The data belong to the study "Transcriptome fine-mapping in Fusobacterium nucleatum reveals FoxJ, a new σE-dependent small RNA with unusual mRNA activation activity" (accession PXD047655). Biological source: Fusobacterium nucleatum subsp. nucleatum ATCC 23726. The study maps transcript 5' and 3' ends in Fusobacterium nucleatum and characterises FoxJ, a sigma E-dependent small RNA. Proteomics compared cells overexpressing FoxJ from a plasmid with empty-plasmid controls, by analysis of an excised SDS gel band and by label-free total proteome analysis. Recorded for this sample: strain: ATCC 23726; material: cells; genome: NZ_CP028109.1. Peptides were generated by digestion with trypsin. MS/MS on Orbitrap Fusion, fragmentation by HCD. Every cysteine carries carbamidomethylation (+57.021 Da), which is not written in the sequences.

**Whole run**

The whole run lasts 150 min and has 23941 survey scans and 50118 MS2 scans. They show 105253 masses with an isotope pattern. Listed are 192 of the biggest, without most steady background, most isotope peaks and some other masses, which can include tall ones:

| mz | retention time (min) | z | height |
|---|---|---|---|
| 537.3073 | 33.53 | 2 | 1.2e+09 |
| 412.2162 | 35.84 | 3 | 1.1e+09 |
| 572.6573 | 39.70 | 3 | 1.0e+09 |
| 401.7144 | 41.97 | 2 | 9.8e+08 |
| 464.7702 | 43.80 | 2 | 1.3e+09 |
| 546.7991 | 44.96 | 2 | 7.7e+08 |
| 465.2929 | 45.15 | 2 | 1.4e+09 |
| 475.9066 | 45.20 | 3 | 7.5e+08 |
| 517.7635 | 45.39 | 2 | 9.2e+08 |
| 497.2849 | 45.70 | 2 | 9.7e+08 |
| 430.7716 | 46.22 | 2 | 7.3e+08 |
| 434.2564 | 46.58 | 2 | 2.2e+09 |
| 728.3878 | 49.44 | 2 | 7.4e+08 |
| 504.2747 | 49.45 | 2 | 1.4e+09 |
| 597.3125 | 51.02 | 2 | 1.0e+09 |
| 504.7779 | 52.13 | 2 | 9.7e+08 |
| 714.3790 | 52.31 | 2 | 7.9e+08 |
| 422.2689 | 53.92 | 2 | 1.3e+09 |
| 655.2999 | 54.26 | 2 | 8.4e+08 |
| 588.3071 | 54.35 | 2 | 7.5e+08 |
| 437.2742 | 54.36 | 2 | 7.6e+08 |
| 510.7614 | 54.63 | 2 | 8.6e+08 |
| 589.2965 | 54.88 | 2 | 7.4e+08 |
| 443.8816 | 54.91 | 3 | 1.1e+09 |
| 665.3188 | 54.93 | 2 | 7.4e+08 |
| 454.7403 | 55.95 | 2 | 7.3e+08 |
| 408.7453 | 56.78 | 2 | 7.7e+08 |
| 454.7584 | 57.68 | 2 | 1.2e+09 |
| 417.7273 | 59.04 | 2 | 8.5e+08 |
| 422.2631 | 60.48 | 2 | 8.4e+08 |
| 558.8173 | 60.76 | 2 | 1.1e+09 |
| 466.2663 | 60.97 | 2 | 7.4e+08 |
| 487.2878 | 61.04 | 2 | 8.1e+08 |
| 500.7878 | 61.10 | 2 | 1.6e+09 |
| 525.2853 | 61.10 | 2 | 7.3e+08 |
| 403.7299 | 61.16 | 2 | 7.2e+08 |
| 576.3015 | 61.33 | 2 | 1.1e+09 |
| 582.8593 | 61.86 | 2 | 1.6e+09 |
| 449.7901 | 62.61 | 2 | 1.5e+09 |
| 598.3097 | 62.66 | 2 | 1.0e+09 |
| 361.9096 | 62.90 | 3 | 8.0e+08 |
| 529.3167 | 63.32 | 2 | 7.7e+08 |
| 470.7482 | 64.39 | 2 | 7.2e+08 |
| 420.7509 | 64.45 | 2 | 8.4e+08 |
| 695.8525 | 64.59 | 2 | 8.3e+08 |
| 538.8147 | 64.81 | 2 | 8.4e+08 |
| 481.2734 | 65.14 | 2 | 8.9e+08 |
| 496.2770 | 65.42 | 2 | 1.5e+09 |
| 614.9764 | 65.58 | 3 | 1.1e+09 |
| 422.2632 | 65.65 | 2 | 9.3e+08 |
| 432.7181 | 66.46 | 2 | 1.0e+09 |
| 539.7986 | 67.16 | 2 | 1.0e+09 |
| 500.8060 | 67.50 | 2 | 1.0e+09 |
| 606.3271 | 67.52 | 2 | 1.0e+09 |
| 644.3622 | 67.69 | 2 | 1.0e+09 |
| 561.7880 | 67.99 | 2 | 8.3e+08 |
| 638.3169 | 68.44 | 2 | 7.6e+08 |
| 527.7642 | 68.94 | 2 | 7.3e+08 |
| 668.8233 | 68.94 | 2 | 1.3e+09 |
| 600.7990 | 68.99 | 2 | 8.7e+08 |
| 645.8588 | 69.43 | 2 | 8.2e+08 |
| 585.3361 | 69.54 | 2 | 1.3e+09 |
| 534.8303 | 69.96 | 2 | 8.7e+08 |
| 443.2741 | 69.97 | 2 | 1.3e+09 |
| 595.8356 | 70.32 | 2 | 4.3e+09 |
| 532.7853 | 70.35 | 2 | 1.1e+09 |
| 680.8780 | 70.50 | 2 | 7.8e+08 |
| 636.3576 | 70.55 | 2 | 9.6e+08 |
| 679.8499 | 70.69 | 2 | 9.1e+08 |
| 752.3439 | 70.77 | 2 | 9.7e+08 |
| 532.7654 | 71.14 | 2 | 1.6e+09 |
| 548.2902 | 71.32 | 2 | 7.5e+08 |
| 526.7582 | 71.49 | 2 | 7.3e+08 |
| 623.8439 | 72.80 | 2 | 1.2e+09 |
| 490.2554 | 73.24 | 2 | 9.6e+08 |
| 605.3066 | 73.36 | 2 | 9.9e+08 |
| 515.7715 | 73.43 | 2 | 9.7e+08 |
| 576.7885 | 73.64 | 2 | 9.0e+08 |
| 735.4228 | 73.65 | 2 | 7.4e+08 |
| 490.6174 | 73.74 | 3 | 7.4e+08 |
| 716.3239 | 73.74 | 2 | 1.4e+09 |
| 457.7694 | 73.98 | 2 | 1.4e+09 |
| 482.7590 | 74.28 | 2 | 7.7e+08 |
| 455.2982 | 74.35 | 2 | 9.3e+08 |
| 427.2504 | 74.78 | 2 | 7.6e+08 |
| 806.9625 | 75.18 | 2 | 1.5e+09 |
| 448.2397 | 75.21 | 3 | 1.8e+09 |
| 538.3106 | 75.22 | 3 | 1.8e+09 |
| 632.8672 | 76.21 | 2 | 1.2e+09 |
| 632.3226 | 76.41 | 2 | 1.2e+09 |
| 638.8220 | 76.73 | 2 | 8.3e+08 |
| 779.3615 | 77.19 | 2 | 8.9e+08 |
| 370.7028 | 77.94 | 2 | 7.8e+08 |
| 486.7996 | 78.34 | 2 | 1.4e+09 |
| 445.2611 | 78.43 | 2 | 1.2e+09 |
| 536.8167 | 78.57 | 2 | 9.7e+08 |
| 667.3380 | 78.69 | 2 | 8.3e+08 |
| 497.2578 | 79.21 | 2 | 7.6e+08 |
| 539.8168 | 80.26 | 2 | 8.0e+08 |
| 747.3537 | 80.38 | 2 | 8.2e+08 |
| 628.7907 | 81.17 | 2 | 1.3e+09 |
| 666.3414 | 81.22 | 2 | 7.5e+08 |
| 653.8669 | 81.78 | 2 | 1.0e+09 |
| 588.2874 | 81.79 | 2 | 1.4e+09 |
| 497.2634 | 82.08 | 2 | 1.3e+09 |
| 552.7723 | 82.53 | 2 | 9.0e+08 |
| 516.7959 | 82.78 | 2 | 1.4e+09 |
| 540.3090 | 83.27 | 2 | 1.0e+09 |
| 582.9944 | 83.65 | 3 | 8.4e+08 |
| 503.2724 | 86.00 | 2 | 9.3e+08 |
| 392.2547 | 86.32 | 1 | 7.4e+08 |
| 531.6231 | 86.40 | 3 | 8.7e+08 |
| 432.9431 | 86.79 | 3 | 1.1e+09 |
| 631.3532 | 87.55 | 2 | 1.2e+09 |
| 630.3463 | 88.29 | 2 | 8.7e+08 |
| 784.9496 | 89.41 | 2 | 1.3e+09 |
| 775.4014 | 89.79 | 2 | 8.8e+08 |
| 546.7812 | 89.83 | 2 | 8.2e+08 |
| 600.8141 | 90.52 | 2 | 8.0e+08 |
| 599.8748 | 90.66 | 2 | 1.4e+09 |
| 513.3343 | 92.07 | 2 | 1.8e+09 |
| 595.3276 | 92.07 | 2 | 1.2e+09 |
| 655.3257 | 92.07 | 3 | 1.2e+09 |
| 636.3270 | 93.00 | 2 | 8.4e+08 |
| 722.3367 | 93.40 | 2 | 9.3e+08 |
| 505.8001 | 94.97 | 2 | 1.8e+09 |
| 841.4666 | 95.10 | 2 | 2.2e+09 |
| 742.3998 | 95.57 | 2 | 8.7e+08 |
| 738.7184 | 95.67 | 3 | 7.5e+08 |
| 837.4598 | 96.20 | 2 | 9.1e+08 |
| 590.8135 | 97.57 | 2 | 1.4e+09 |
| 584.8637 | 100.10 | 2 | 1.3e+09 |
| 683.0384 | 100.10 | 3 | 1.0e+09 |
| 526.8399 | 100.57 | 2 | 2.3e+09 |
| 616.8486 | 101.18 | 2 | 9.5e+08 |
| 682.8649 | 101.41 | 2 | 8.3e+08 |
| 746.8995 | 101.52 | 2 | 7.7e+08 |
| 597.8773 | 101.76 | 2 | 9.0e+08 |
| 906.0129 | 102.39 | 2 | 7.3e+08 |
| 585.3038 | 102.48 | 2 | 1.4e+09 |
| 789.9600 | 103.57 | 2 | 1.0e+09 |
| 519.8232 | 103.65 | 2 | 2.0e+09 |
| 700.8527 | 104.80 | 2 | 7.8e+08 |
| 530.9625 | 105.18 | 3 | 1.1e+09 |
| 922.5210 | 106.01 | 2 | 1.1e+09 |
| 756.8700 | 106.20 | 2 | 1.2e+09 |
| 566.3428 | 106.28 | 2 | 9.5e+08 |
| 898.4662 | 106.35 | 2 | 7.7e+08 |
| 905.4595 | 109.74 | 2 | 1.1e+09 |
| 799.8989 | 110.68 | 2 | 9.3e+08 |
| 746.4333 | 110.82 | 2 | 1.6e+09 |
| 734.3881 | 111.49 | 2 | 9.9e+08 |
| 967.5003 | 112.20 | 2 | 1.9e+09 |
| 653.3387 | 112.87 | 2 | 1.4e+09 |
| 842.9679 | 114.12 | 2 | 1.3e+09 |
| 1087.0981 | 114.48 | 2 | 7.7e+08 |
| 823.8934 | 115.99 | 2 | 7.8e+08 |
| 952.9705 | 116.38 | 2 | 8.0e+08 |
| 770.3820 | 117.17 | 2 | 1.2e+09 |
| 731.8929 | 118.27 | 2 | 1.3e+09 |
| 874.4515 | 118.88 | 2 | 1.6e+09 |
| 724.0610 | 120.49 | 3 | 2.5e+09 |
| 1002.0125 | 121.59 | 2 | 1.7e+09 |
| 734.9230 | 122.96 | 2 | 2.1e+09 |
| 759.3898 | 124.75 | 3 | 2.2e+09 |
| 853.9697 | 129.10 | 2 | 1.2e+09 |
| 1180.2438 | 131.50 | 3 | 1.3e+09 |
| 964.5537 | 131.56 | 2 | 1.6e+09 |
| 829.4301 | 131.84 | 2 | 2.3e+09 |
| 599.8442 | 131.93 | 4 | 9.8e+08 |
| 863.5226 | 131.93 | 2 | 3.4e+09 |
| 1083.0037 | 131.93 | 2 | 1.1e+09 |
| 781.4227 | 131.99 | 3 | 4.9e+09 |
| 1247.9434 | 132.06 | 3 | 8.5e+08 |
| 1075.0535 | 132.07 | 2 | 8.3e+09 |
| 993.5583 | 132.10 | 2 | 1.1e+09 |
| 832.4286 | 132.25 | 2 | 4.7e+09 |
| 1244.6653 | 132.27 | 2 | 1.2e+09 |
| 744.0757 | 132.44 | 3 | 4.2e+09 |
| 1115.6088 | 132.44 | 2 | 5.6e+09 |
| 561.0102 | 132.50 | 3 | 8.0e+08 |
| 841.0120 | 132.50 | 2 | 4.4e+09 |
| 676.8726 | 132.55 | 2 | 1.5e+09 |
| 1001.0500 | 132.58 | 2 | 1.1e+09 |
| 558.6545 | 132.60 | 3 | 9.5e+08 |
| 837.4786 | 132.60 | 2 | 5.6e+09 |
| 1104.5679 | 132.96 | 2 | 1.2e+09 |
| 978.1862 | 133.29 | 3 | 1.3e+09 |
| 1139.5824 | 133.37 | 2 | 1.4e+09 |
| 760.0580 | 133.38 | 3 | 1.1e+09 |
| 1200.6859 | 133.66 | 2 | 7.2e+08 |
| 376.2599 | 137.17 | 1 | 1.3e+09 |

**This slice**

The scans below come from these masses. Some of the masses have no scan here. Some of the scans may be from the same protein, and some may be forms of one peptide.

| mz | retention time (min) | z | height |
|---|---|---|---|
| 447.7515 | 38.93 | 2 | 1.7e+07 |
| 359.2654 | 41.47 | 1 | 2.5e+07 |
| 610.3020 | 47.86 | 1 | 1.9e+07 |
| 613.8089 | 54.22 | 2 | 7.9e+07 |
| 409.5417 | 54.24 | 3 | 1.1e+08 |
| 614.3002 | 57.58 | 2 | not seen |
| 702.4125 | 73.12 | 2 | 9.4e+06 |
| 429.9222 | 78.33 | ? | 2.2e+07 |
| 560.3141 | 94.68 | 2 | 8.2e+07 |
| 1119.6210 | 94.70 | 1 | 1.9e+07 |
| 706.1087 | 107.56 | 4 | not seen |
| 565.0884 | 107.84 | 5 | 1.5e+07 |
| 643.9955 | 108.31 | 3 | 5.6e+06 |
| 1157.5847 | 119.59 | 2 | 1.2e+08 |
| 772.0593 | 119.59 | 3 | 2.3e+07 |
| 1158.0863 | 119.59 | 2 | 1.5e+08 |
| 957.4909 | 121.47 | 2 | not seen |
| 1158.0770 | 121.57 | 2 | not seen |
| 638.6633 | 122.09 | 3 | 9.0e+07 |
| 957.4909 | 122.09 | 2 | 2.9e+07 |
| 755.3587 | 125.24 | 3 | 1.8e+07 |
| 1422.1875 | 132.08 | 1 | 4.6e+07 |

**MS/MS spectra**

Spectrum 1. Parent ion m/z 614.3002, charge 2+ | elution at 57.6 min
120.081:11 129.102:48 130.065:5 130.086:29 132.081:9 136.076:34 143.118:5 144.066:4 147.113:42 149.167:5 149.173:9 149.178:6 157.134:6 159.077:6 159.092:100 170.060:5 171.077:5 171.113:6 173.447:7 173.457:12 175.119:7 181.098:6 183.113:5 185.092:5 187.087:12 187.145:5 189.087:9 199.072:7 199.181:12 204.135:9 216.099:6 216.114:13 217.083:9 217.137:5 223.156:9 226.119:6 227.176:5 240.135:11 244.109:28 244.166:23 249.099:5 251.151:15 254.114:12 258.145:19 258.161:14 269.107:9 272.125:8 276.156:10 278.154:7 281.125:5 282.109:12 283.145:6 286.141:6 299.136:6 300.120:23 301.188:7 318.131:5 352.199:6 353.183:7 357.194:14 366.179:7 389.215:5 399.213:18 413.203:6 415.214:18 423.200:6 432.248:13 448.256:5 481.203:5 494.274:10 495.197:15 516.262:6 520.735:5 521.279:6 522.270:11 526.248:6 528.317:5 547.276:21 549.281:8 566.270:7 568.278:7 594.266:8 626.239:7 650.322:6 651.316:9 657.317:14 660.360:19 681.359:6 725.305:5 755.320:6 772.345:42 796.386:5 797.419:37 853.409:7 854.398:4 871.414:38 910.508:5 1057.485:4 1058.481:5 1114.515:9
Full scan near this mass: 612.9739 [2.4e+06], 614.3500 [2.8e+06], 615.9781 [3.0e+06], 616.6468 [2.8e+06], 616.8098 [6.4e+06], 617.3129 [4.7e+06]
Call: LGWVN[Deamidated]NQHMK
ID confidence: 0.95
Peak labels: 159.092 imm. W, 129.102 y1-H2O+, 772.345 y6+, 147.113 y1+, 871.414 y7+, 130.086 y1-NH3+, 415.214 y3+, 495.197 internal N[Deamidated]NQH, 657.317 y5+, 357.194 b3+, 1114.515 y9+, 278.154 y2+, 171.113 b2+, 526.248 y4-NH3+, 755.320 y6-NH3+, 143.118 a2+, 1058.481 y8+ isotope, 520.735 y8-NH3++, 1057.485 y8+

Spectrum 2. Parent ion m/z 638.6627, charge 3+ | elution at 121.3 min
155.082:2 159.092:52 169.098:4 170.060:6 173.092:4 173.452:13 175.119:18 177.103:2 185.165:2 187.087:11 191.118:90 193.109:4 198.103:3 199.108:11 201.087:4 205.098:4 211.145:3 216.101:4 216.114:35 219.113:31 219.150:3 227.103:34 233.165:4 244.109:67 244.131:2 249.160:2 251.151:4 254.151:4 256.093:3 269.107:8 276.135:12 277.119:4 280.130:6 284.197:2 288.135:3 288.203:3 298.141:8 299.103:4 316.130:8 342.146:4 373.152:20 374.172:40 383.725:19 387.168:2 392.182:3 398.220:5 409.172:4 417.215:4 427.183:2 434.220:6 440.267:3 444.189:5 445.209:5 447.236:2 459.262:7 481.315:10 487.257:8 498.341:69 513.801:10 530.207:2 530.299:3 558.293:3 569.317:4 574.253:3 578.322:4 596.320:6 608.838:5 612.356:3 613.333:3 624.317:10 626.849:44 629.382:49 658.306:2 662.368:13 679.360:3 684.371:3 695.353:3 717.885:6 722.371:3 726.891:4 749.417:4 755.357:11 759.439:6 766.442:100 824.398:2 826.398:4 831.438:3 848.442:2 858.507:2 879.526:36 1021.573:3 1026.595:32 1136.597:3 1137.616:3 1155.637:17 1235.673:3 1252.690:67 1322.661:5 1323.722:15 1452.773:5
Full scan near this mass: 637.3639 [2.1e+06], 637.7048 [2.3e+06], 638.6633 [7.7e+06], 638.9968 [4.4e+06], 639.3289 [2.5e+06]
Call: AFGWEAPEFIHMPLLR
ID confidence: 0.99
Peak labels: 766.442 y6+, 191.118 a2+, 498.341 y4+, 1252.690 y10+, 244.109 internal GW, 159.092 imm. W, 629.382 y5+, 626.849 y10++, 374.172 internal PEF, 879.526 y7+, 216.114 internal GW-CO, 227.103 internal PE, 1026.595 y8+, 219.113 b2+, 373.152 internal GWE, 383.725 y6++, 175.119 y1+, 1155.637 y9+, 1323.722 y11+, 662.368 y11++, 276.135 b3+, 199.108 internal PE-CO, 755.357 internal PEFIHM, 624.317 internal PEFIH, 481.315 y4-NH3+, 513.801 y8++, 298.141 internal EAP, 316.130 internal WE, 269.107 internal HM, 487.257 internal PEFI, 280.130 internal EAP-H2O, 717.885 y12-H2O++, 444.189 internal GWEA, 398.220 internal FIH, 1452.773 y12+, 445.209 internal APEF, 173.092 internal EA-CO, 726.891 y12++, 201.087 internal EA, 205.098 internal FG, 277.119 internal EF, 749.417 y6-NH3+, 169.098 internal AP, 569.317 y9-H2O++, 578.322 y9++, 251.151 internal IH, 440.267 y7++, 1235.673 y10-NH3+, 288.203 y2+, 612.356 y5-NH3+, 211.145 internal PL, 288.135 internal WE-CO, 387.168 internal WEA, 177.103 internal FG-CO, 848.442 y14++, 427.183 internal EAPE

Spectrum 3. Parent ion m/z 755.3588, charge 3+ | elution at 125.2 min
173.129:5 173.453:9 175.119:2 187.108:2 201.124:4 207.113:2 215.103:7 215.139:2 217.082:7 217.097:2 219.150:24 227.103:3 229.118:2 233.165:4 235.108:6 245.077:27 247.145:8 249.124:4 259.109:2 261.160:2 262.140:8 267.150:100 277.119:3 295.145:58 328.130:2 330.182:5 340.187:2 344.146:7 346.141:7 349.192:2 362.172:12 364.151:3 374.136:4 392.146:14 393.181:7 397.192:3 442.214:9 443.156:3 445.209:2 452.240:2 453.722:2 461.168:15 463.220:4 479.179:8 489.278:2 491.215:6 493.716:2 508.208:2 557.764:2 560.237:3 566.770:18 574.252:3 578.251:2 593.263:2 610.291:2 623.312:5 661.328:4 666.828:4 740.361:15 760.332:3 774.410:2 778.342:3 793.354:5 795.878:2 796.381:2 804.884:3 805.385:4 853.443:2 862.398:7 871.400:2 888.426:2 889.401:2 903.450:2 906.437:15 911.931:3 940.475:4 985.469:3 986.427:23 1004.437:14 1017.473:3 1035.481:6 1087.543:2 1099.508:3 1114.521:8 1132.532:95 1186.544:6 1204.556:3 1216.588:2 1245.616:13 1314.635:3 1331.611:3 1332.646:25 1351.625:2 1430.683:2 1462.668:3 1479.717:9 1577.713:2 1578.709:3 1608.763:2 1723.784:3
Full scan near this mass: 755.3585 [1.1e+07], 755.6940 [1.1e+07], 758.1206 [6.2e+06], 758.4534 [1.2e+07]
Call: FFFVDEFSLPELREDMDK
ID confidence: 0.99
Peak labels: 267.150 a2+, 1132.532 b9+, 295.145 b2+, 245.077 internal DE, 1332.646 y11+, 219.150 internal FV-CO, 566.770 y9++, 906.437 y7+, 740.361 y12++, 392.146 internal DEF, 1245.616 y10+, 362.172 internal FVD, 442.214 b3+, 1479.717 y12+, 1114.521 b9-H2O+, 247.145 internal FV, 262.140 y2+, 479.179 internal DEFS, 344.146 internal VDE, 346.141 internal EFS-H2O, 393.181 y3+, 217.082 internal DE-CO, 862.398 y14++, 215.103 internal VD, 491.215 internal FVDE, 1035.481 y8+, 235.108 internal FS, 173.129 internal SL-CO, 623.312 y10++, 793.354 y6+, 249.124 internal EF-CO, 666.828 y11++, 201.124 internal SL, 805.385 y13++ isotope, 374.136 internal DEF-H2O, 1723.784 y14+, 227.103 internal PE, 911.931 y15++, 804.884 y13++, 985.469 y16++, 277.119 internal EF, 1314.635 y11-H2O+, 364.151 internal EFS, 1017.473 y8-H2O+, 217.097 internal FS-H2O, 796.381 y13-H2O++ isotope, 187.108 internal VD-CO, 1608.763 y13+, 508.208 y4+, 795.878 y13-H2O++, 207.113 internal FS-CO, 259.109 internal EF-H2O, 340.187 internal LPE, 445.209 y7-NH3++, 453.722 y7++, 557.764 y9-H2O++, 888.426 y7-H2O+

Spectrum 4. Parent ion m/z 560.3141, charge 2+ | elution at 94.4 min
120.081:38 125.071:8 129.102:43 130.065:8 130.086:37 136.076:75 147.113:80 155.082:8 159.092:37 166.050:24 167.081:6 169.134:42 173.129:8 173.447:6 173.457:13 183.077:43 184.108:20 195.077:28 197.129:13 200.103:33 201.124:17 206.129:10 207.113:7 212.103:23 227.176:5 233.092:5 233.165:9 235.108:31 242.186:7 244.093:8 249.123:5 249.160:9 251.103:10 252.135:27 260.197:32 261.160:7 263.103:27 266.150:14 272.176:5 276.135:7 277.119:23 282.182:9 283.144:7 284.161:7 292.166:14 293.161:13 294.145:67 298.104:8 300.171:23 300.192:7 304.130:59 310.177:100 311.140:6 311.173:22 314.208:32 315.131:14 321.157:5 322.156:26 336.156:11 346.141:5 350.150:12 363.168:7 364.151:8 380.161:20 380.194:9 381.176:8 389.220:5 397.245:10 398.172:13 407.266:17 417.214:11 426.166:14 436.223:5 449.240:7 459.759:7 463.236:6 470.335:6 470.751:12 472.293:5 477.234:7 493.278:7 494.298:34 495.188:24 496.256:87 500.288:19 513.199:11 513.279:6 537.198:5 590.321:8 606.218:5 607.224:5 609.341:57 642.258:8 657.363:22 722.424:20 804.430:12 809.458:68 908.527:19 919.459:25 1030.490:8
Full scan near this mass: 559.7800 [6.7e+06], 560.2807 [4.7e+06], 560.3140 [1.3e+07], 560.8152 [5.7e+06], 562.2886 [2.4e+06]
Call: NPVSLIWYK
ID confidence: 0.99
Peak labels: 310.177 y2+, 496.256 y3+, 147.113 y1+, 136.076 imm. Y, 809.458 y6+, 294.145 b3-NH3+, 609.341 y4+, 129.102 y1-H2O+, 169.134 internal PV-CO, 159.092 imm. W, 130.086 y1-NH3+, 314.208 internal SLI, 195.077 b2-NH3+, 322.156 internal WY-CO, 300.171 internal IW, 212.103 b2+, 311.173 b3+, 184.108 a2+, 722.424 y5+, 908.527 y7+, 500.288 internal SLIW, 201.124 internal SL, 292.166 y2-H2O+, 266.150 internal PVS-H2O, 197.129 internal PV, 293.161 b3-H2O+, 350.150 internal WY, 397.245 internal PVSL, 282.182 internal VSL-H2O, 380.194 b4-H2O+, 173.129 internal SL-CO, 381.176 b4-NH3+, 284.161 internal PVS, 493.278 b5-H2O+, 300.192 internal VSL, 463.236 internal IWY, 272.176 internal IW-CO, 227.176 internal LI
Another precursor seems to contribute: AQDFYSFLK (2+, m/z 559.78): 200.103 b2+, 260.197 y2+, 315.131 b3+, 407.266 y3+, 494.298 y4+, 657.363 y5+, 804.430 y6+, 919.459 y7+

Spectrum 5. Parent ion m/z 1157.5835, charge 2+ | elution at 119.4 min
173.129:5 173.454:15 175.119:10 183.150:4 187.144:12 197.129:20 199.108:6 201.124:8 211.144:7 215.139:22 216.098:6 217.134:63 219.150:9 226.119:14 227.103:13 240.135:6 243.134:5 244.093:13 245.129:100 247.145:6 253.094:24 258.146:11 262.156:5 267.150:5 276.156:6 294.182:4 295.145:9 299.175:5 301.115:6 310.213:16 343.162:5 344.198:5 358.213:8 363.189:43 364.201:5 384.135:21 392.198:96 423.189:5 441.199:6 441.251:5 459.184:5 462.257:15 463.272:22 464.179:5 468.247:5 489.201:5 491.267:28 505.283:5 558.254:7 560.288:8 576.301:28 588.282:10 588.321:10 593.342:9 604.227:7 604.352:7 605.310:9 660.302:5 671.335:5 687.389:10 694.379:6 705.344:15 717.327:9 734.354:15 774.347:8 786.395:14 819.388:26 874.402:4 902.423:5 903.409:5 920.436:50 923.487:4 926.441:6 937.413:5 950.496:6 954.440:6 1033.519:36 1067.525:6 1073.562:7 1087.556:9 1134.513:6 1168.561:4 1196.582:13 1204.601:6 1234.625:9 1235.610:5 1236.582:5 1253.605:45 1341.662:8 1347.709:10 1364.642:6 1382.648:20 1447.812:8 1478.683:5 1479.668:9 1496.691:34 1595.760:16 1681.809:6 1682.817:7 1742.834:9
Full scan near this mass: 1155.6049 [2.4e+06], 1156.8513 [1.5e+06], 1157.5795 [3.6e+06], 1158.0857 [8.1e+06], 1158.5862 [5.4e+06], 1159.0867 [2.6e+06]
Call: LTIPFFVNEGYLTNENVSEK
ID confidence: 0.99
Peak labels: 392.198 internal PFF, 920.436 y8+, 1253.605 y11+, 363.189 y3+, 1033.519 y9+, 1496.691 y13+, 491.267 internal PFFV, 576.301 y5+, 819.388 y7+, 215.139 b2+, 197.129 b2-H2O+, 1382.648 y12+, 1595.760 y14+, 310.213 b3-H2O+, 705.344 y6+, 462.257 y4+, 734.354 internal PFFVNE, 1196.582 y10+, 187.144 a2+, 258.146 y2-H2O+, 1742.834 y15+, 1479.668 y13-NH3+, 605.310 internal PFFVN, 358.213 internal IPF, 301.115 internal NEG, 276.156 y2+, 1364.642 y12-H2O+, 903.409 y8-NH3+, 1236.582 y11-NH3+, 464.179 internal NEGY, 1478.683 y13-H2O+, 505.283 internal IPFF, 902.423 y8-H2O+, 459.184 internal TNEN, 343.162 internal VNE

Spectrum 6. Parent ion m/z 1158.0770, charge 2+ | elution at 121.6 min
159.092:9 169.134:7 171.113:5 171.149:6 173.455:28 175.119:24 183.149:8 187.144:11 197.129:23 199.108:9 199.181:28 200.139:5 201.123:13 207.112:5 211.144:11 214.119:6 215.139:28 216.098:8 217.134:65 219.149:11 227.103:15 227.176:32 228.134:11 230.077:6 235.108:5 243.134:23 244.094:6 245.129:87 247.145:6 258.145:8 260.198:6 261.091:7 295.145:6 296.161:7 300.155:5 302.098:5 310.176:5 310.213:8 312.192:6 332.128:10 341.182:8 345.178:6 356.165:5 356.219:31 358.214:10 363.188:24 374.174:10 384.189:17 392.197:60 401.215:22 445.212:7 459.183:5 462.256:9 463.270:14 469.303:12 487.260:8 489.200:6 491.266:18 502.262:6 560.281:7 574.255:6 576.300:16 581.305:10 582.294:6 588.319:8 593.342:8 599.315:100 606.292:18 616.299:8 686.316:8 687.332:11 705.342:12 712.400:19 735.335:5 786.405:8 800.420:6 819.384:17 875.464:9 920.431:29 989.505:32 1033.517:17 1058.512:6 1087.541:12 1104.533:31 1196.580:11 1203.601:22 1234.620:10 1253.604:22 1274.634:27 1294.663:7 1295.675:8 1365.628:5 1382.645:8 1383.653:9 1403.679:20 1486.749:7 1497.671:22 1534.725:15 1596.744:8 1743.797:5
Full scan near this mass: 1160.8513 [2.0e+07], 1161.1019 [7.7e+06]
Against scan 5, this peptide measures about 0.99 Da heavier. The peaks in common include that scan's y5+, y6+, y7+, y8+, y9+, y10+, y11+ and y12+. Moved by the same mass: scan 5's y13+ to 1497.671, y14+ to 1596.744, y15+ to 1743.797.
Call: LTIPFFVN[Deamidated]EGYLTNENVSEK
ID confidence: 0.99
Peak labels: 392.197 internal PFF, 920.431 y8+, 215.139 b2+, 363.188 y3+, 197.129 b2-H2O+, 1497.671 y13+, 1253.604 y11+, 491.266 internal PFFV, 606.292 internal PFFVN[Deamidated], 819.384 y7+, 1033.517 y9+, 576.300 y5+, 705.342 y6+, 687.332 y6-H2O+, 187.144 a2+, 1196.580 y10+, 358.214 internal IPF, 1383.653 y12+ isotope, 462.256 y4+, 1596.744 y14+, 1382.645 y12+, 258.145 y2-H2O+, 310.213 b3-H2O+, 345.178 y3-H2O+, 312.192 internal TIP, 1743.797 y15+, 1365.628 y12-NH3+, 735.335 internal PFFVN[Deamidated]E, 302.098 internal N[Deamidated]EG, 459.183 internal TNEN

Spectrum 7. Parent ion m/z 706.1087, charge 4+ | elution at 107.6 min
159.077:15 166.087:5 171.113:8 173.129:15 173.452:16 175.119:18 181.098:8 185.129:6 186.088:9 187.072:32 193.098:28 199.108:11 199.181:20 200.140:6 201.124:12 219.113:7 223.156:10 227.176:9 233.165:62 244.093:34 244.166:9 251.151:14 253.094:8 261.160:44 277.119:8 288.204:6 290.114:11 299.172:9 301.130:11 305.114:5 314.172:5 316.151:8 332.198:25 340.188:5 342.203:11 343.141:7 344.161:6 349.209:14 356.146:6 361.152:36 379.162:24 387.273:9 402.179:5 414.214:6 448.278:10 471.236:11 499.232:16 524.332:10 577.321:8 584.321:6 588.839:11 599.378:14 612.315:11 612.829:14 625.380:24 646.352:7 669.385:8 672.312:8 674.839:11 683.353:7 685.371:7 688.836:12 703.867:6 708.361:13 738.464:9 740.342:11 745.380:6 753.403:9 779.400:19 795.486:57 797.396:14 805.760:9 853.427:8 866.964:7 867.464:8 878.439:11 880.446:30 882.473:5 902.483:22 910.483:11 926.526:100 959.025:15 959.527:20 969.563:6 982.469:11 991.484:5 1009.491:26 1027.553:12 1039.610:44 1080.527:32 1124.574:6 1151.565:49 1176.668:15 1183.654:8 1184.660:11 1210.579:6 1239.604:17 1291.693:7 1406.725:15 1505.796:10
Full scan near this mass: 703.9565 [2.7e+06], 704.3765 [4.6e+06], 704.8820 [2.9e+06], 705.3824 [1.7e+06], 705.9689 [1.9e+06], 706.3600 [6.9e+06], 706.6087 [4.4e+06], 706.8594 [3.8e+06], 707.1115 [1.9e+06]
Call: ADGYPTYHLANIVDDHLMGITHVIR
ID confidence: 0.99
Peak labels: 926.526 y8+, 795.486 y7+, 1039.610 y9+, 244.093 b3+, 187.072 b2+, 625.380 y5+, 902.483 y16++, 959.527 y17++ isotope, 175.119 y1+, 499.232 internal PTYH, 1406.725 y12+, 959.025 y17++, 159.077 a2+, 1176.668 y10+, 1027.553 y18++, 612.315 internal PTYHL, 588.839 y10++, 524.332 y4+, 1505.796 y13+, 805.760 y21+++, 299.172 internal LAN, 738.464 y6+, 753.403 y13++, 387.273 y3+, 867.464 y15++ isotope, 683.353 internal PTYHLA, 1291.693 y11+, 685.371 y18+++, 646.352 y11++, 866.964 y15++, 288.204 y2+, 414.214 internal YHL, 703.867 y12++, 402.179 internal TYH

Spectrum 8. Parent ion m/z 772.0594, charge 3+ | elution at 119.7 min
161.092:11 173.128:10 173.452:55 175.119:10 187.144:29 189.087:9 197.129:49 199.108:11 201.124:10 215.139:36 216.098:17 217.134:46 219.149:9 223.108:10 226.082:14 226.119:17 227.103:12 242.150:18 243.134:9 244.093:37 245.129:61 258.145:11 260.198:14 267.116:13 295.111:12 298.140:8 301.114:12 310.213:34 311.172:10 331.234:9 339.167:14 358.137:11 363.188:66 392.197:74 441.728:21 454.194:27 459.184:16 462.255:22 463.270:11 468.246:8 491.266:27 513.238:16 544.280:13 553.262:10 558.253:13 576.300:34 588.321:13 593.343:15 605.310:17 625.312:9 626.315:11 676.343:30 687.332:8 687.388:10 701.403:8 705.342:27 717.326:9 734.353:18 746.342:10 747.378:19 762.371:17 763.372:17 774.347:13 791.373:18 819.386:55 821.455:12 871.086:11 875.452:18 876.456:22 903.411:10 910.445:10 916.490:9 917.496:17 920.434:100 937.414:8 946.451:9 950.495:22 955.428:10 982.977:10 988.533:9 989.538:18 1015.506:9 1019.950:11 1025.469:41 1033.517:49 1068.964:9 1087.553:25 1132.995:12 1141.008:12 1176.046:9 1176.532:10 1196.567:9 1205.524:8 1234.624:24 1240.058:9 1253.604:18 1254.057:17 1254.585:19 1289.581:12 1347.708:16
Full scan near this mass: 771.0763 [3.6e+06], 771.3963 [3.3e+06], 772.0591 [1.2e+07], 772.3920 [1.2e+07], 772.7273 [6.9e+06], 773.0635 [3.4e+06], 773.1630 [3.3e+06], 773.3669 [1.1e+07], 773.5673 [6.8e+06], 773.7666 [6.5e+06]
The same neutral mass as scan 5, in a different charge state and at about the same time. Shared peaks include that scan's y3+, y4+, y5+, y6+, y7+, y8+, y9+ and y11+.
Call: LTIPFFVNEGYLTNENVSEK
ID confidence: 0.99
Peak labels: 920.434 y8+, 392.197 internal PFF, 363.188 y3+, 819.386 y7+, 197.129 b2-H2O+, 1033.517 y9+, 215.139 b2+, 576.300 y5+, 310.213 b3-H2O+, 187.144 a2+, 705.342 y6+, 491.266 internal PFFV, 462.255 y4+, 734.353 internal PFFVNE, 1253.604 y11+, 605.310 internal PFFVN, 459.184 internal TNEN, 301.114 internal NEG, 258.145 y2-H2O+, 358.137 internal NEN, 903.411 y8-NH3+, 1015.506 y9-H2O+, 687.332 y6-H2O+, 701.403 b6-H2O+
Another precursor seems to contribute: TSYGDEDSILFHEIDTIGFR (3+, m/z 772.37): 175.119 y1+, 189.087 b2+, 593.343 y5+, 821.455 y7+, 950.495 y8+, 1087.553 y9+, 1234.624 y10+, 1347.708 y11+

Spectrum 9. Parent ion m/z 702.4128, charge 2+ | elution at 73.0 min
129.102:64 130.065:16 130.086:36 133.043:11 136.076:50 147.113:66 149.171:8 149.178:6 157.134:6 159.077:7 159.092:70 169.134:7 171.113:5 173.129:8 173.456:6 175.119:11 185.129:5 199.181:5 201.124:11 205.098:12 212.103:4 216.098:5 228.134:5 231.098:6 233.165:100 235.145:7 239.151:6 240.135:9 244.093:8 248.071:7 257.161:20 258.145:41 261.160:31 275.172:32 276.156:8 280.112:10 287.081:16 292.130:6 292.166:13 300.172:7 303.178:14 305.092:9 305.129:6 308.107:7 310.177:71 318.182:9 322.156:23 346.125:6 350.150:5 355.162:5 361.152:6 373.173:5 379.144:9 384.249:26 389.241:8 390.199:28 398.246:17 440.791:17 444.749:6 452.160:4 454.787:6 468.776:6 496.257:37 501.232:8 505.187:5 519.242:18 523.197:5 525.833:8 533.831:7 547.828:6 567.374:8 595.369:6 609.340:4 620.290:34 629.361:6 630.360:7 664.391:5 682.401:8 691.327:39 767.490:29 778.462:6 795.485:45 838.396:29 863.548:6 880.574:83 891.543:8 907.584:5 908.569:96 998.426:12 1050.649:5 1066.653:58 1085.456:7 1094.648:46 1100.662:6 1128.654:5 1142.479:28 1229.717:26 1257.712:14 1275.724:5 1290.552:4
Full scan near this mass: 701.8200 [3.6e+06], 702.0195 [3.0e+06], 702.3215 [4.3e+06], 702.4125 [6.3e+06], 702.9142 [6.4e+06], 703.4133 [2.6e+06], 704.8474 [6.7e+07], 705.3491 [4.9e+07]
Compared with scan 4, this peptide measures about 284.20 Da heavier. The peaks in common include that scan's y1+, y2+, y3+ and y4+. Moved by the same mass: scan 4's b3+ to 595.369 (b5+ here).
Call: RKNPVSLIWYK
ID confidence: 0.98
Peak labels: 908.569 b8+, 880.574 a8+, 310.177 y2+, 159.092 imm. W, 147.113 y1+, 129.102 y1-H2O+, 1066.653 a9+, 136.076 imm. Y, 1094.648 b9+, 795.485 b7+, 496.257 y3+, 130.086 y1-NH3+, 767.490 a7+, 1229.717 y10-H2O+, 398.246 b7++, 1257.712 b10+, 292.166 y2-H2O+, 389.241 b7-H2O++, 891.543 b8-NH3+, 682.401 b6+, 567.374 a5+, 595.369 b5+, 454.787 b8++, 778.462 b7-NH3+, 547.828 b9++, 629.361 b10++, 664.391 b6-H2O+, 609.340 y4+
Another precursor seems to contribute: LFGSCFATEDQK (2+, m/z 701.82): 261.160 b2+, 275.172 y2+, 318.182 b3+, 390.199 y3+, 519.242 y4+, 620.290 y5+, 691.327 y6+, 838.396 y7+, 998.426 y8+, 1085.456 y9+, 1142.479 y10+

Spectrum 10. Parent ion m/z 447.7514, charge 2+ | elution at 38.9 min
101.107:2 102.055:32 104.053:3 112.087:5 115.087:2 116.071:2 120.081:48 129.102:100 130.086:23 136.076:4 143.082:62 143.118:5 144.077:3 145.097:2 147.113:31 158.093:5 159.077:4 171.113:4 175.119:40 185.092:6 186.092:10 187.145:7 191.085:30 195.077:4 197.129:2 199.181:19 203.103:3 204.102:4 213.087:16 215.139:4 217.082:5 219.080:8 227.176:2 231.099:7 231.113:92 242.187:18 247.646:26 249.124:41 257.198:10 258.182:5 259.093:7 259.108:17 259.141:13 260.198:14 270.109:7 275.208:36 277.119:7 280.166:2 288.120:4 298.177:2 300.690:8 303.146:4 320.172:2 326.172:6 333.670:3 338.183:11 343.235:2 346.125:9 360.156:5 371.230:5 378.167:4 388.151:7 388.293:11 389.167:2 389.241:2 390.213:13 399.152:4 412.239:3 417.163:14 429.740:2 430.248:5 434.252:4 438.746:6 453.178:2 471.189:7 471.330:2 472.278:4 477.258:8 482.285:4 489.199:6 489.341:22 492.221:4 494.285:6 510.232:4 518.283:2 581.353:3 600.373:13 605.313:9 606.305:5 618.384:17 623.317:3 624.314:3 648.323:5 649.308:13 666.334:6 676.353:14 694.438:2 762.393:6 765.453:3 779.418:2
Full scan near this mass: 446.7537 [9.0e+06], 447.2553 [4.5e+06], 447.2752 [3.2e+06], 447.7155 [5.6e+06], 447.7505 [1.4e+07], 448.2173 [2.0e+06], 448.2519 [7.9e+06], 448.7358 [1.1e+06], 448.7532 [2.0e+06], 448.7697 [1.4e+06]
Call: EFETLKK
ID confidence: 0.99
Peak labels: 129.102 y1-H2O+, 120.081 imm. F, 249.124 a2+, 275.208 y2+, 102.055 a1+, 147.113 y1+, 130.086 y1-NH3+, 489.341 y4+, 259.108 b2-H2O+, 618.384 y5+, 600.373 y5-H2O+, 388.293 y3+, 257.198 y2-H2O+, 300.690 y5-H2O++, 388.151 b3-H2O+, 277.119 b2+, 438.746 precursor-H2O++, 489.199 b4-H2O+, 258.182 y2-NH3+, 378.167 a3+, 472.278 internal ETLK, 765.453 y6+, 101.107 imm. K, 343.235 internal TLK, 471.330 y4-H2O+
Another precursor seems to contribute: SMASEEIK (2+, m/z 447.71): 219.080 b2+, 260.198 y2+, 389.241 y3+, 518.283 y4+, 605.313 y5+, 676.353 y6+

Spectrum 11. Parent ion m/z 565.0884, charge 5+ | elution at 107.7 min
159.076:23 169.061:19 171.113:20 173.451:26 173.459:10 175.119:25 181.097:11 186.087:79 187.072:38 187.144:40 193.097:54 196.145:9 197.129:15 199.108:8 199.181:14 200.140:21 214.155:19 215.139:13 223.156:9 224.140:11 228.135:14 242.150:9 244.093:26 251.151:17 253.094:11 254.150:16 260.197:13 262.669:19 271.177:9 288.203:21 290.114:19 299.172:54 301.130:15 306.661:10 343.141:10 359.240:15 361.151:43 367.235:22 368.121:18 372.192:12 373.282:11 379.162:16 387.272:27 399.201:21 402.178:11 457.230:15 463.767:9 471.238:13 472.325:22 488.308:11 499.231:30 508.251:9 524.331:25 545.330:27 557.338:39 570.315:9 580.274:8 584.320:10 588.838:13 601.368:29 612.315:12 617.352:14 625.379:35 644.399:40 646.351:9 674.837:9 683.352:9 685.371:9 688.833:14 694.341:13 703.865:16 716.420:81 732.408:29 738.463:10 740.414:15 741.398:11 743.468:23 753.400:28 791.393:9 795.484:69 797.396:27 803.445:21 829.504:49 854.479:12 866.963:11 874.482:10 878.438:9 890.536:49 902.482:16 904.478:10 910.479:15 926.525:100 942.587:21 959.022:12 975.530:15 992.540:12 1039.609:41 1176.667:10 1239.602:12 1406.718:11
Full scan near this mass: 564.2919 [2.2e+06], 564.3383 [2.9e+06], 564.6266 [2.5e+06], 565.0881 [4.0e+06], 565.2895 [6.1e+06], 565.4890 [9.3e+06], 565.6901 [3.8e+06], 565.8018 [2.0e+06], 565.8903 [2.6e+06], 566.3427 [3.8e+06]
Same neutral mass as scan 7, at another charge and at about the same time. Shared peaks include that scan's y11++, y12+, y12++, y13++, y15++, y16++, y17++ and y18+++.
Call: ADGYPTYHLANIVDDHLMGITHVIR
ID confidence: 0.99
Peak labels: 926.525 y8+, 795.484 y7+, 1039.609 y9+, 187.072 b2+, 625.379 y5+, 499.231 internal PTYH, 753.400 y13++, 387.272 y3+, 244.093 b3+, 175.119 y1+, 524.331 y4+, 159.076 a2+, 288.203 y2+, 169.061 b2-H2O+, 262.669 y4++, 368.121 internal DDH, 902.482 y16++, 703.865 y12++, 588.838 y10++, 612.315 internal PTYHL, 959.022 y17++, 866.963 y15++, 402.178 internal TYH, 1406.718 y12+, 1176.667 y10+, 738.463 y6+, 271.177 y2-NH3+, 683.352 internal PTYHLA, 646.351 y11++, 463.767 y8++, 685.371 y18+++
Another precursor seems to contribute: ANLIVEDLLK (2+, m/z 564.34): 186.087 b2+, 260.197 y2+, 299.172 b3+, 373.282 y3+, 488.308 y4+, 617.352 y5+, 716.420 y6+, 829.504 y7+, 942.587 y8+

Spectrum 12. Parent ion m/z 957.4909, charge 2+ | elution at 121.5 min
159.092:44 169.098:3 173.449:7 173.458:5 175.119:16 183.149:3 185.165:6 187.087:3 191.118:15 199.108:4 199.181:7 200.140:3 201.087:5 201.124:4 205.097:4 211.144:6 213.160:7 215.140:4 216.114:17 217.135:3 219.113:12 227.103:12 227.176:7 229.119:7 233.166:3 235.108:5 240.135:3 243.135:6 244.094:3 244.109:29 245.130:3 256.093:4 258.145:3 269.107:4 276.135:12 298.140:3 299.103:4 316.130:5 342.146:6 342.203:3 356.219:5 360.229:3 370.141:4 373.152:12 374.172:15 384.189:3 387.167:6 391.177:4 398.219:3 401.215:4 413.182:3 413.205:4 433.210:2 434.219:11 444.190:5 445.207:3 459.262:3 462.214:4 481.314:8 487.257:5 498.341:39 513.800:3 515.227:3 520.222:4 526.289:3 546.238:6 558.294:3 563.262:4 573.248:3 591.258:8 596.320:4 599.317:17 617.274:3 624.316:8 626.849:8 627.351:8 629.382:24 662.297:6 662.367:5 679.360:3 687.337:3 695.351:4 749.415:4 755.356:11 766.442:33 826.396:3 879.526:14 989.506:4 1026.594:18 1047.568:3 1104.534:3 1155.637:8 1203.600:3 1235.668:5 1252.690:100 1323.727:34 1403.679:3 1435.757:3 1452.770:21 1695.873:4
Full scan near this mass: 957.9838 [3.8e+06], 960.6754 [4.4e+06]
The same neutral mass as scan 2, at another charge and at about the same time. Shared peaks include scan 2's y8+, y8++, y9+, y10+, y10++, y11+, y11++ and y12+.
Call: AFGWEAPEFIHMPLLR
ID confidence: 0.99
Peak labels: 1252.690 y10+, 159.092 imm. W, 498.341 y4+, 1323.727 y11+, 766.442 y6+, 244.109 internal GW, 629.382 y5+, 1452.770 y12+, 1026.594 y8+, 216.114 internal GW-CO, 175.119 y1+, 374.172 internal PEF, 191.118 a2+, 879.526 y7+, 276.135 b3+, 373.152 internal GWE, 219.113 b2+, 227.103 internal PE, 755.356 internal PEFIHM, 434.219 a4+, 627.351 y10++ isotope, 1155.637 y9+, 626.849 y10++, 591.258 b5+, 624.316 internal PEFIH, 481.314 y4-NH3+, 227.176 internal LL, 199.181 internal LL-CO, 211.144 internal PL, 662.297 b6+, 387.167 internal WEA, 316.130 internal WE, 1235.668 y10-NH3+, 487.257 internal PEFI, 444.190 internal GWEA, 662.367 y11++, 201.087 internal EA, 205.097 internal FG, 462.214 b4+, 749.415 y6-NH3+, 269.107 internal HM, 391.177 internal FGW, 1695.873 y14+, 199.108 internal PE-CO, 520.222 internal FGWE, 563.262 a5+, 445.207 internal APEF, 573.248 b5-H2O+, 298.140 internal EAP, 183.149 internal PL-CO, 169.098 internal AP, 398.219 internal FIH, 513.800 y8++

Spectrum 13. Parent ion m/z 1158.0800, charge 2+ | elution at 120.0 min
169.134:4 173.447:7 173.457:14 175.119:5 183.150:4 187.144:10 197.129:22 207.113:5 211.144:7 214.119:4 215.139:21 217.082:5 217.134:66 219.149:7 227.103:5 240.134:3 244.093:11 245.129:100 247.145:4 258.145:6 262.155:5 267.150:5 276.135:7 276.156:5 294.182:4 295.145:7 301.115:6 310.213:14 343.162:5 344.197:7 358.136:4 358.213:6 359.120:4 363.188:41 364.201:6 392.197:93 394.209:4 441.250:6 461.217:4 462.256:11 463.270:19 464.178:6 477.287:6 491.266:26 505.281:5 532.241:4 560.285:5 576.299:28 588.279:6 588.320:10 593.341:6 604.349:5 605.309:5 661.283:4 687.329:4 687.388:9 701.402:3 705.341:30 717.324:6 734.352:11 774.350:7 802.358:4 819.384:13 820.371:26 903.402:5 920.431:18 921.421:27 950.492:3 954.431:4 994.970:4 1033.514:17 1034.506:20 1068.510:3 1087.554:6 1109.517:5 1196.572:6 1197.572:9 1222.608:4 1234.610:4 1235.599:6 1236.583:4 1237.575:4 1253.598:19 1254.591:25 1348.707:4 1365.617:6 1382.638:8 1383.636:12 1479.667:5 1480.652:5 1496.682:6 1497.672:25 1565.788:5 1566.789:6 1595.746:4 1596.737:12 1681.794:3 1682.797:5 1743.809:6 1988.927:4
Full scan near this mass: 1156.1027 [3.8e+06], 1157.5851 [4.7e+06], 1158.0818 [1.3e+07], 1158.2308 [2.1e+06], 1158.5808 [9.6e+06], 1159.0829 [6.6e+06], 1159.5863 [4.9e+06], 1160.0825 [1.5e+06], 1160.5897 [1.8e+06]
Same precursor as scan 6, but 2 min earlier. A modification may sit on another residue here, which would move the fragments between the two sites. The peaks in common include that scan's b2+, y3+, y4+, y5+, y6+, y13+, y14+ and y15+.
Call: LTIPFFVNEGYLTN[Deamidated]ENVSEK
ID confidence: 0.55
Also possible: LTIPFFVN[Deamidated]EGYLTNENVSEK [0.30]
The peaks do not settle the modification site.
Peak labels (best match): 392.197 internal PFF, 363.188 y3+, 705.341 y6+, 576.299 y5+, 921.421 y8+, 491.266 internal PFFV, 820.371 y7+, 1497.672 y13+, 1254.591 y11+, 197.129 b2-H2O+, 215.139 b2+, 1034.506 y9+, 310.213 b3-H2O+, 1383.636 y12+, 1596.737 y14+, 462.256 y4+, 734.352 internal PFFVNE, 187.144 a2+, 1197.572 y10+, 358.213 internal IPF, 258.145 y2-H2O+, 301.115 internal NEG, 1743.809 y15+, 464.178 internal NEGY, 1365.617 y12-H2O+, 276.156 y2+, 1480.652 y13-NH3+, 343.162 internal VNE, 1479.667 y13-H2O+, 505.281 internal IPFF, 903.402 y8-H2O+, 605.309 internal PFFVN, 359.120 internal N[Deamidated]EN, 687.329 y6-H2O+, 802.358 y7-H2O+, 1236.583 y11-H2O+, 701.402 b6-H2O+

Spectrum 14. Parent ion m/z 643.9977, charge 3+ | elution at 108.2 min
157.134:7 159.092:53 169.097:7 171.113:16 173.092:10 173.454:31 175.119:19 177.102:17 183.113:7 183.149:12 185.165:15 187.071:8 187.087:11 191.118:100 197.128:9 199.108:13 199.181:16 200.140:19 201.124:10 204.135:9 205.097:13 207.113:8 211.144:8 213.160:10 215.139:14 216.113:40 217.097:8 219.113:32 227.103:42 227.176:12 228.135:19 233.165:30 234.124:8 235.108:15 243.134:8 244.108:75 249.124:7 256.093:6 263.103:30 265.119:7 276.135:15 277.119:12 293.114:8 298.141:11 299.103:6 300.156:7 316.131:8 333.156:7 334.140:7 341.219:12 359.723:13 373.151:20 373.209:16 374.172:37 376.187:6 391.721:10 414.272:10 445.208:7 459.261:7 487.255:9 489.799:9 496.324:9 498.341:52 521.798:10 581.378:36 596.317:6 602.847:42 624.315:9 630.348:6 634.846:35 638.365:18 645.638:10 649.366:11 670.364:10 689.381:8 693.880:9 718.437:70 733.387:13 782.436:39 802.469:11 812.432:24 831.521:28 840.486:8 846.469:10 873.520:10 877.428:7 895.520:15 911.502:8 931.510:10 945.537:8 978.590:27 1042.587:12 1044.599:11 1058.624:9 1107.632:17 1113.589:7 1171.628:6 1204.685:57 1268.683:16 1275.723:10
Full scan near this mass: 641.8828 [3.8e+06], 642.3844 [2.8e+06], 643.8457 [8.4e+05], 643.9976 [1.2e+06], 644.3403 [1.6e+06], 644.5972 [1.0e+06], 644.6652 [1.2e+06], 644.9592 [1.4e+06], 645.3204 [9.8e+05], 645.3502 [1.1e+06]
Against scan 12, the neutral mass is about 16.00 Da heavier. Shared peaks include scan 12's b2+, b3+, y1+ and y4+. Moved by the same mass, divided by the ion's charge: scan 12's y6+ to 782.436, y7+ to 895.520, y8+ to 1042.587, y8++ to 521.798, y9+ to 1171.628.
Call: AFGWEAPEFIHM[Oxidation]PLLR
ID confidence: 0.99
Peak labels: 191.118 a2+, 718.437 y6-CH4SO+, 1204.685 y10-CH4SO+, 159.092 imm. W, 498.341 y4+, 602.847 y10-CH4SO++, 782.436 y6+, 374.172 internal PEF, 581.378 y5-CH4SO+, 634.846 y10++, 219.113 b2+, 831.521 y7-CH4SO+, 978.590 y8-CH4SO+, 373.151 internal GWE, 175.119 y1+, 638.365 y11-CH4SO++, 1107.632 y9-CH4SO+, 1268.683 y10+, 276.135 b3+, 895.520 y7+, 359.723 y6-CH4SO++, 1042.587 y8+, 298.141 internal EAP, 1275.723 y11-CH4SO+, 521.798 y8++, 670.364 y11++, 391.721 y6++, 489.799 y8-CH4SO++, 487.255 internal PEFI, 624.315 internal PEFIH, 445.208 internal APEF, 1171.628 y9+

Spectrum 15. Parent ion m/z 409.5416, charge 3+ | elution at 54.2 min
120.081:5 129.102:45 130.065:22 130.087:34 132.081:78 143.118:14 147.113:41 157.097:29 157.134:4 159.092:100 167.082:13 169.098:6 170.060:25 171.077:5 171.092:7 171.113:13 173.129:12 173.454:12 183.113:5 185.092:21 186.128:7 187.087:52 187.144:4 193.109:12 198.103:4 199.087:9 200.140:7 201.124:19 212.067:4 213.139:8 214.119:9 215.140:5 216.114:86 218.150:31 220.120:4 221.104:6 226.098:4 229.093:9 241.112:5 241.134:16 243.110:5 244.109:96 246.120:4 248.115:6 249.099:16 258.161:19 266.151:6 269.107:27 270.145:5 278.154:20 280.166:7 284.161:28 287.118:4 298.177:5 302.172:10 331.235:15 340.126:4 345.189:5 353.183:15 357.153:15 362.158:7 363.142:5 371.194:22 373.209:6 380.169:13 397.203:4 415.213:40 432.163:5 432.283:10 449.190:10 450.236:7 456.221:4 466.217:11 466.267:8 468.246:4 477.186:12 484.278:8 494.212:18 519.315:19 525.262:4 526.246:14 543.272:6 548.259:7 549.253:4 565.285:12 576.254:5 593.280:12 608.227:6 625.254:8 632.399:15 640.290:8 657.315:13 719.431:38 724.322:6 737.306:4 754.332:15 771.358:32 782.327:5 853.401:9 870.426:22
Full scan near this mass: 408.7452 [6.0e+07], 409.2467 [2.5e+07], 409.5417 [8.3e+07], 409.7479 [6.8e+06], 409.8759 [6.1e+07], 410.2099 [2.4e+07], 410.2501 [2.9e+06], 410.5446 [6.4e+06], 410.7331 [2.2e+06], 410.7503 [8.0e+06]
Relative to scan 1, the neutral mass is about 0.98 Da lighter. The peaks in common include scan 1's b2+, y1+, y2+, y3+ and y5+. Shifted by that mass: scan 1's y6+ to 771.358, y7+ to 870.426.
Call: LGWVNNQHMK
ID confidence: 0.99
Peak labels: 159.092 imm. W, 129.102 y1-H2O+, 147.113 y1+, 415.213 y3+, 130.087 y1-NH3+, 771.358 y6+, 870.426 y7+, 278.154 y2+, 494.212 internal NNQH, 754.332 y6-NH3+, 357.153 internal NNQ, 143.118 a2+, 526.246 y4-NH3+, 657.315 y5+, 380.169 internal NQH, 171.113 b2+, 853.401 y7-NH3+, 640.290 y5-NH3+, 543.272 y4+, 525.262 y4-H2O+, 456.221 internal VNNQ, 397.203 y3-H2O+

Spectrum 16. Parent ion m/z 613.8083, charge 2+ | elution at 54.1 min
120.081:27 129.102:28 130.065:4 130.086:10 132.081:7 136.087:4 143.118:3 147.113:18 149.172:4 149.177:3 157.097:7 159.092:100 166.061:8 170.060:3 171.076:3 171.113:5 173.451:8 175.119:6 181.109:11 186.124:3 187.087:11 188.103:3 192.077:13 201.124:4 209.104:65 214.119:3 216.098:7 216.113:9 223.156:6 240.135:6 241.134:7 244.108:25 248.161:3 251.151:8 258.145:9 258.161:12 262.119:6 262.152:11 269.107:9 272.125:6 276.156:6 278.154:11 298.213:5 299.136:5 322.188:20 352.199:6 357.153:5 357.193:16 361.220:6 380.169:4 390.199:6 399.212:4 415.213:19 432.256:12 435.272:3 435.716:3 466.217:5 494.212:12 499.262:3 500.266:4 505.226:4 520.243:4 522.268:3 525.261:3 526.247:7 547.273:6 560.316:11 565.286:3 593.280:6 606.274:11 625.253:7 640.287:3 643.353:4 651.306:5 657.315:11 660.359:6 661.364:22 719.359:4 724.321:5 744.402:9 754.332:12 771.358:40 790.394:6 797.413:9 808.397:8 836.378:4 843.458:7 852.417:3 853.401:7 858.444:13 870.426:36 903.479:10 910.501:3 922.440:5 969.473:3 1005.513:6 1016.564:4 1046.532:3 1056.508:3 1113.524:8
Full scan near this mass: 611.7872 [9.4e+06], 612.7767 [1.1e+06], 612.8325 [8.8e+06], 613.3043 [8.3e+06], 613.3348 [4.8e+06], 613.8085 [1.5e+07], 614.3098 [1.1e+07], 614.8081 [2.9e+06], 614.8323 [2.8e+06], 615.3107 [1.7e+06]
The same neutral mass as scan 15, in a different charge state and at about the same time. Shared peaks include scan 15's b2+, y1+, y2+, y3+, y5+, y6+ and y7+.
Call: LGWVNNQHMK
ID confidence: 0.99
Peak labels: 159.092 imm. W, 771.358 y6+, 870.426 y7+, 129.102 y1-H2O+, 415.213 y3+, 147.113 y1+, 357.193 b3+, 494.212 internal NNQH, 754.332 y6-NH3+, 278.154 y2+, 657.315 y5+, 130.086 y1-NH3+, 1113.524 y9+, 853.401 y7-NH3+, 526.247 y4-NH3+, 357.153 internal NNQ, 171.113 b2+, 380.169 internal NQH, 520.243 y8-NH3++, 435.716 y7++, 143.118 a2+, 640.287 y5-NH3+, 525.261 y4-H2O+, 1056.508 y8+
Another precursor seems to contribute: GVFNM[Oxidation]TQAVSR (2+, m/z 613.30): 157.097 b2+, 175.119 y1+, 262.152 y2+, 361.220 y3+, 432.256 y4+, 560.316 y5+, 661.364 y6+, 808.397 y7+, 922.440 y8+

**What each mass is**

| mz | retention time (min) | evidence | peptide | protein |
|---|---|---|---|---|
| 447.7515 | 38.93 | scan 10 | EFETLKK | gltX |
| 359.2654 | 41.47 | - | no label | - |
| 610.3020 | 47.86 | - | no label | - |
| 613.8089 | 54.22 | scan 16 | LGWVNNQHMK | gltX |
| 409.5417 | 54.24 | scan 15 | LGWVNNQHMK | gltX |
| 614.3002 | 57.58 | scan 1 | LGWVN[Deamidated]NQHMK | gltX |
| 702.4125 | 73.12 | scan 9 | RKNPVSLIWYK | gltX |
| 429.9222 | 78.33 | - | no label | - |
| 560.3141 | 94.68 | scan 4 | NPVSLIWYK | gltX |
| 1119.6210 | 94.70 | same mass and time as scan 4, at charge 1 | NPVSLIWYK | gltX |
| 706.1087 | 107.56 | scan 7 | ADGYPTYHLANIVDDHLMGITHVIR | gltX |
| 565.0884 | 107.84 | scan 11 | ADGYPTYHLANIVDDHLMGITHVIR | gltX |
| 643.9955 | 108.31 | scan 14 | AFGWEAPEFIHM[Oxidation]PLLR | gltX |
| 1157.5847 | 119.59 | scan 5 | LTIPFFVNEGYLTNENVSEK | gltX |
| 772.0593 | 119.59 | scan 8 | LTIPFFVNEGYLTNENVSEK | gltX |
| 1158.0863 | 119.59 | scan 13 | LTIPFFVNEGYLTN[Deamidated]ENVSEK (site uncertain) | gltX |
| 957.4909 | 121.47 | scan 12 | AFGWEAPEFIHMPLLR | gltX |
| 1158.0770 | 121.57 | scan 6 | LTIPFFVN[Deamidated]EGYLTNENVSEK | gltX |
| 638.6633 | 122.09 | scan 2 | AFGWEAPEFIHMPLLR | gltX |
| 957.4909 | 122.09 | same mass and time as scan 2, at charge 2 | AFGWEAPEFIHMPLLR | gltX |
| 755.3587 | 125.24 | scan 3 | FFFVDEFSLPELREDMDK | gltX |
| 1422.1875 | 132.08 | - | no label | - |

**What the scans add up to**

- Scans 1, 2, 3, 4, 5, 6, 7, 8, 9, 10, 11, 12, 13, 14, 15 and 16: 8 peptides of Glutamate--tRNA ligase (gltX, Q8RDZ8). These scans cover residues 194-218, 235-250, 260-270, 323-332, 342-368 and 389-406 of its 510 residues.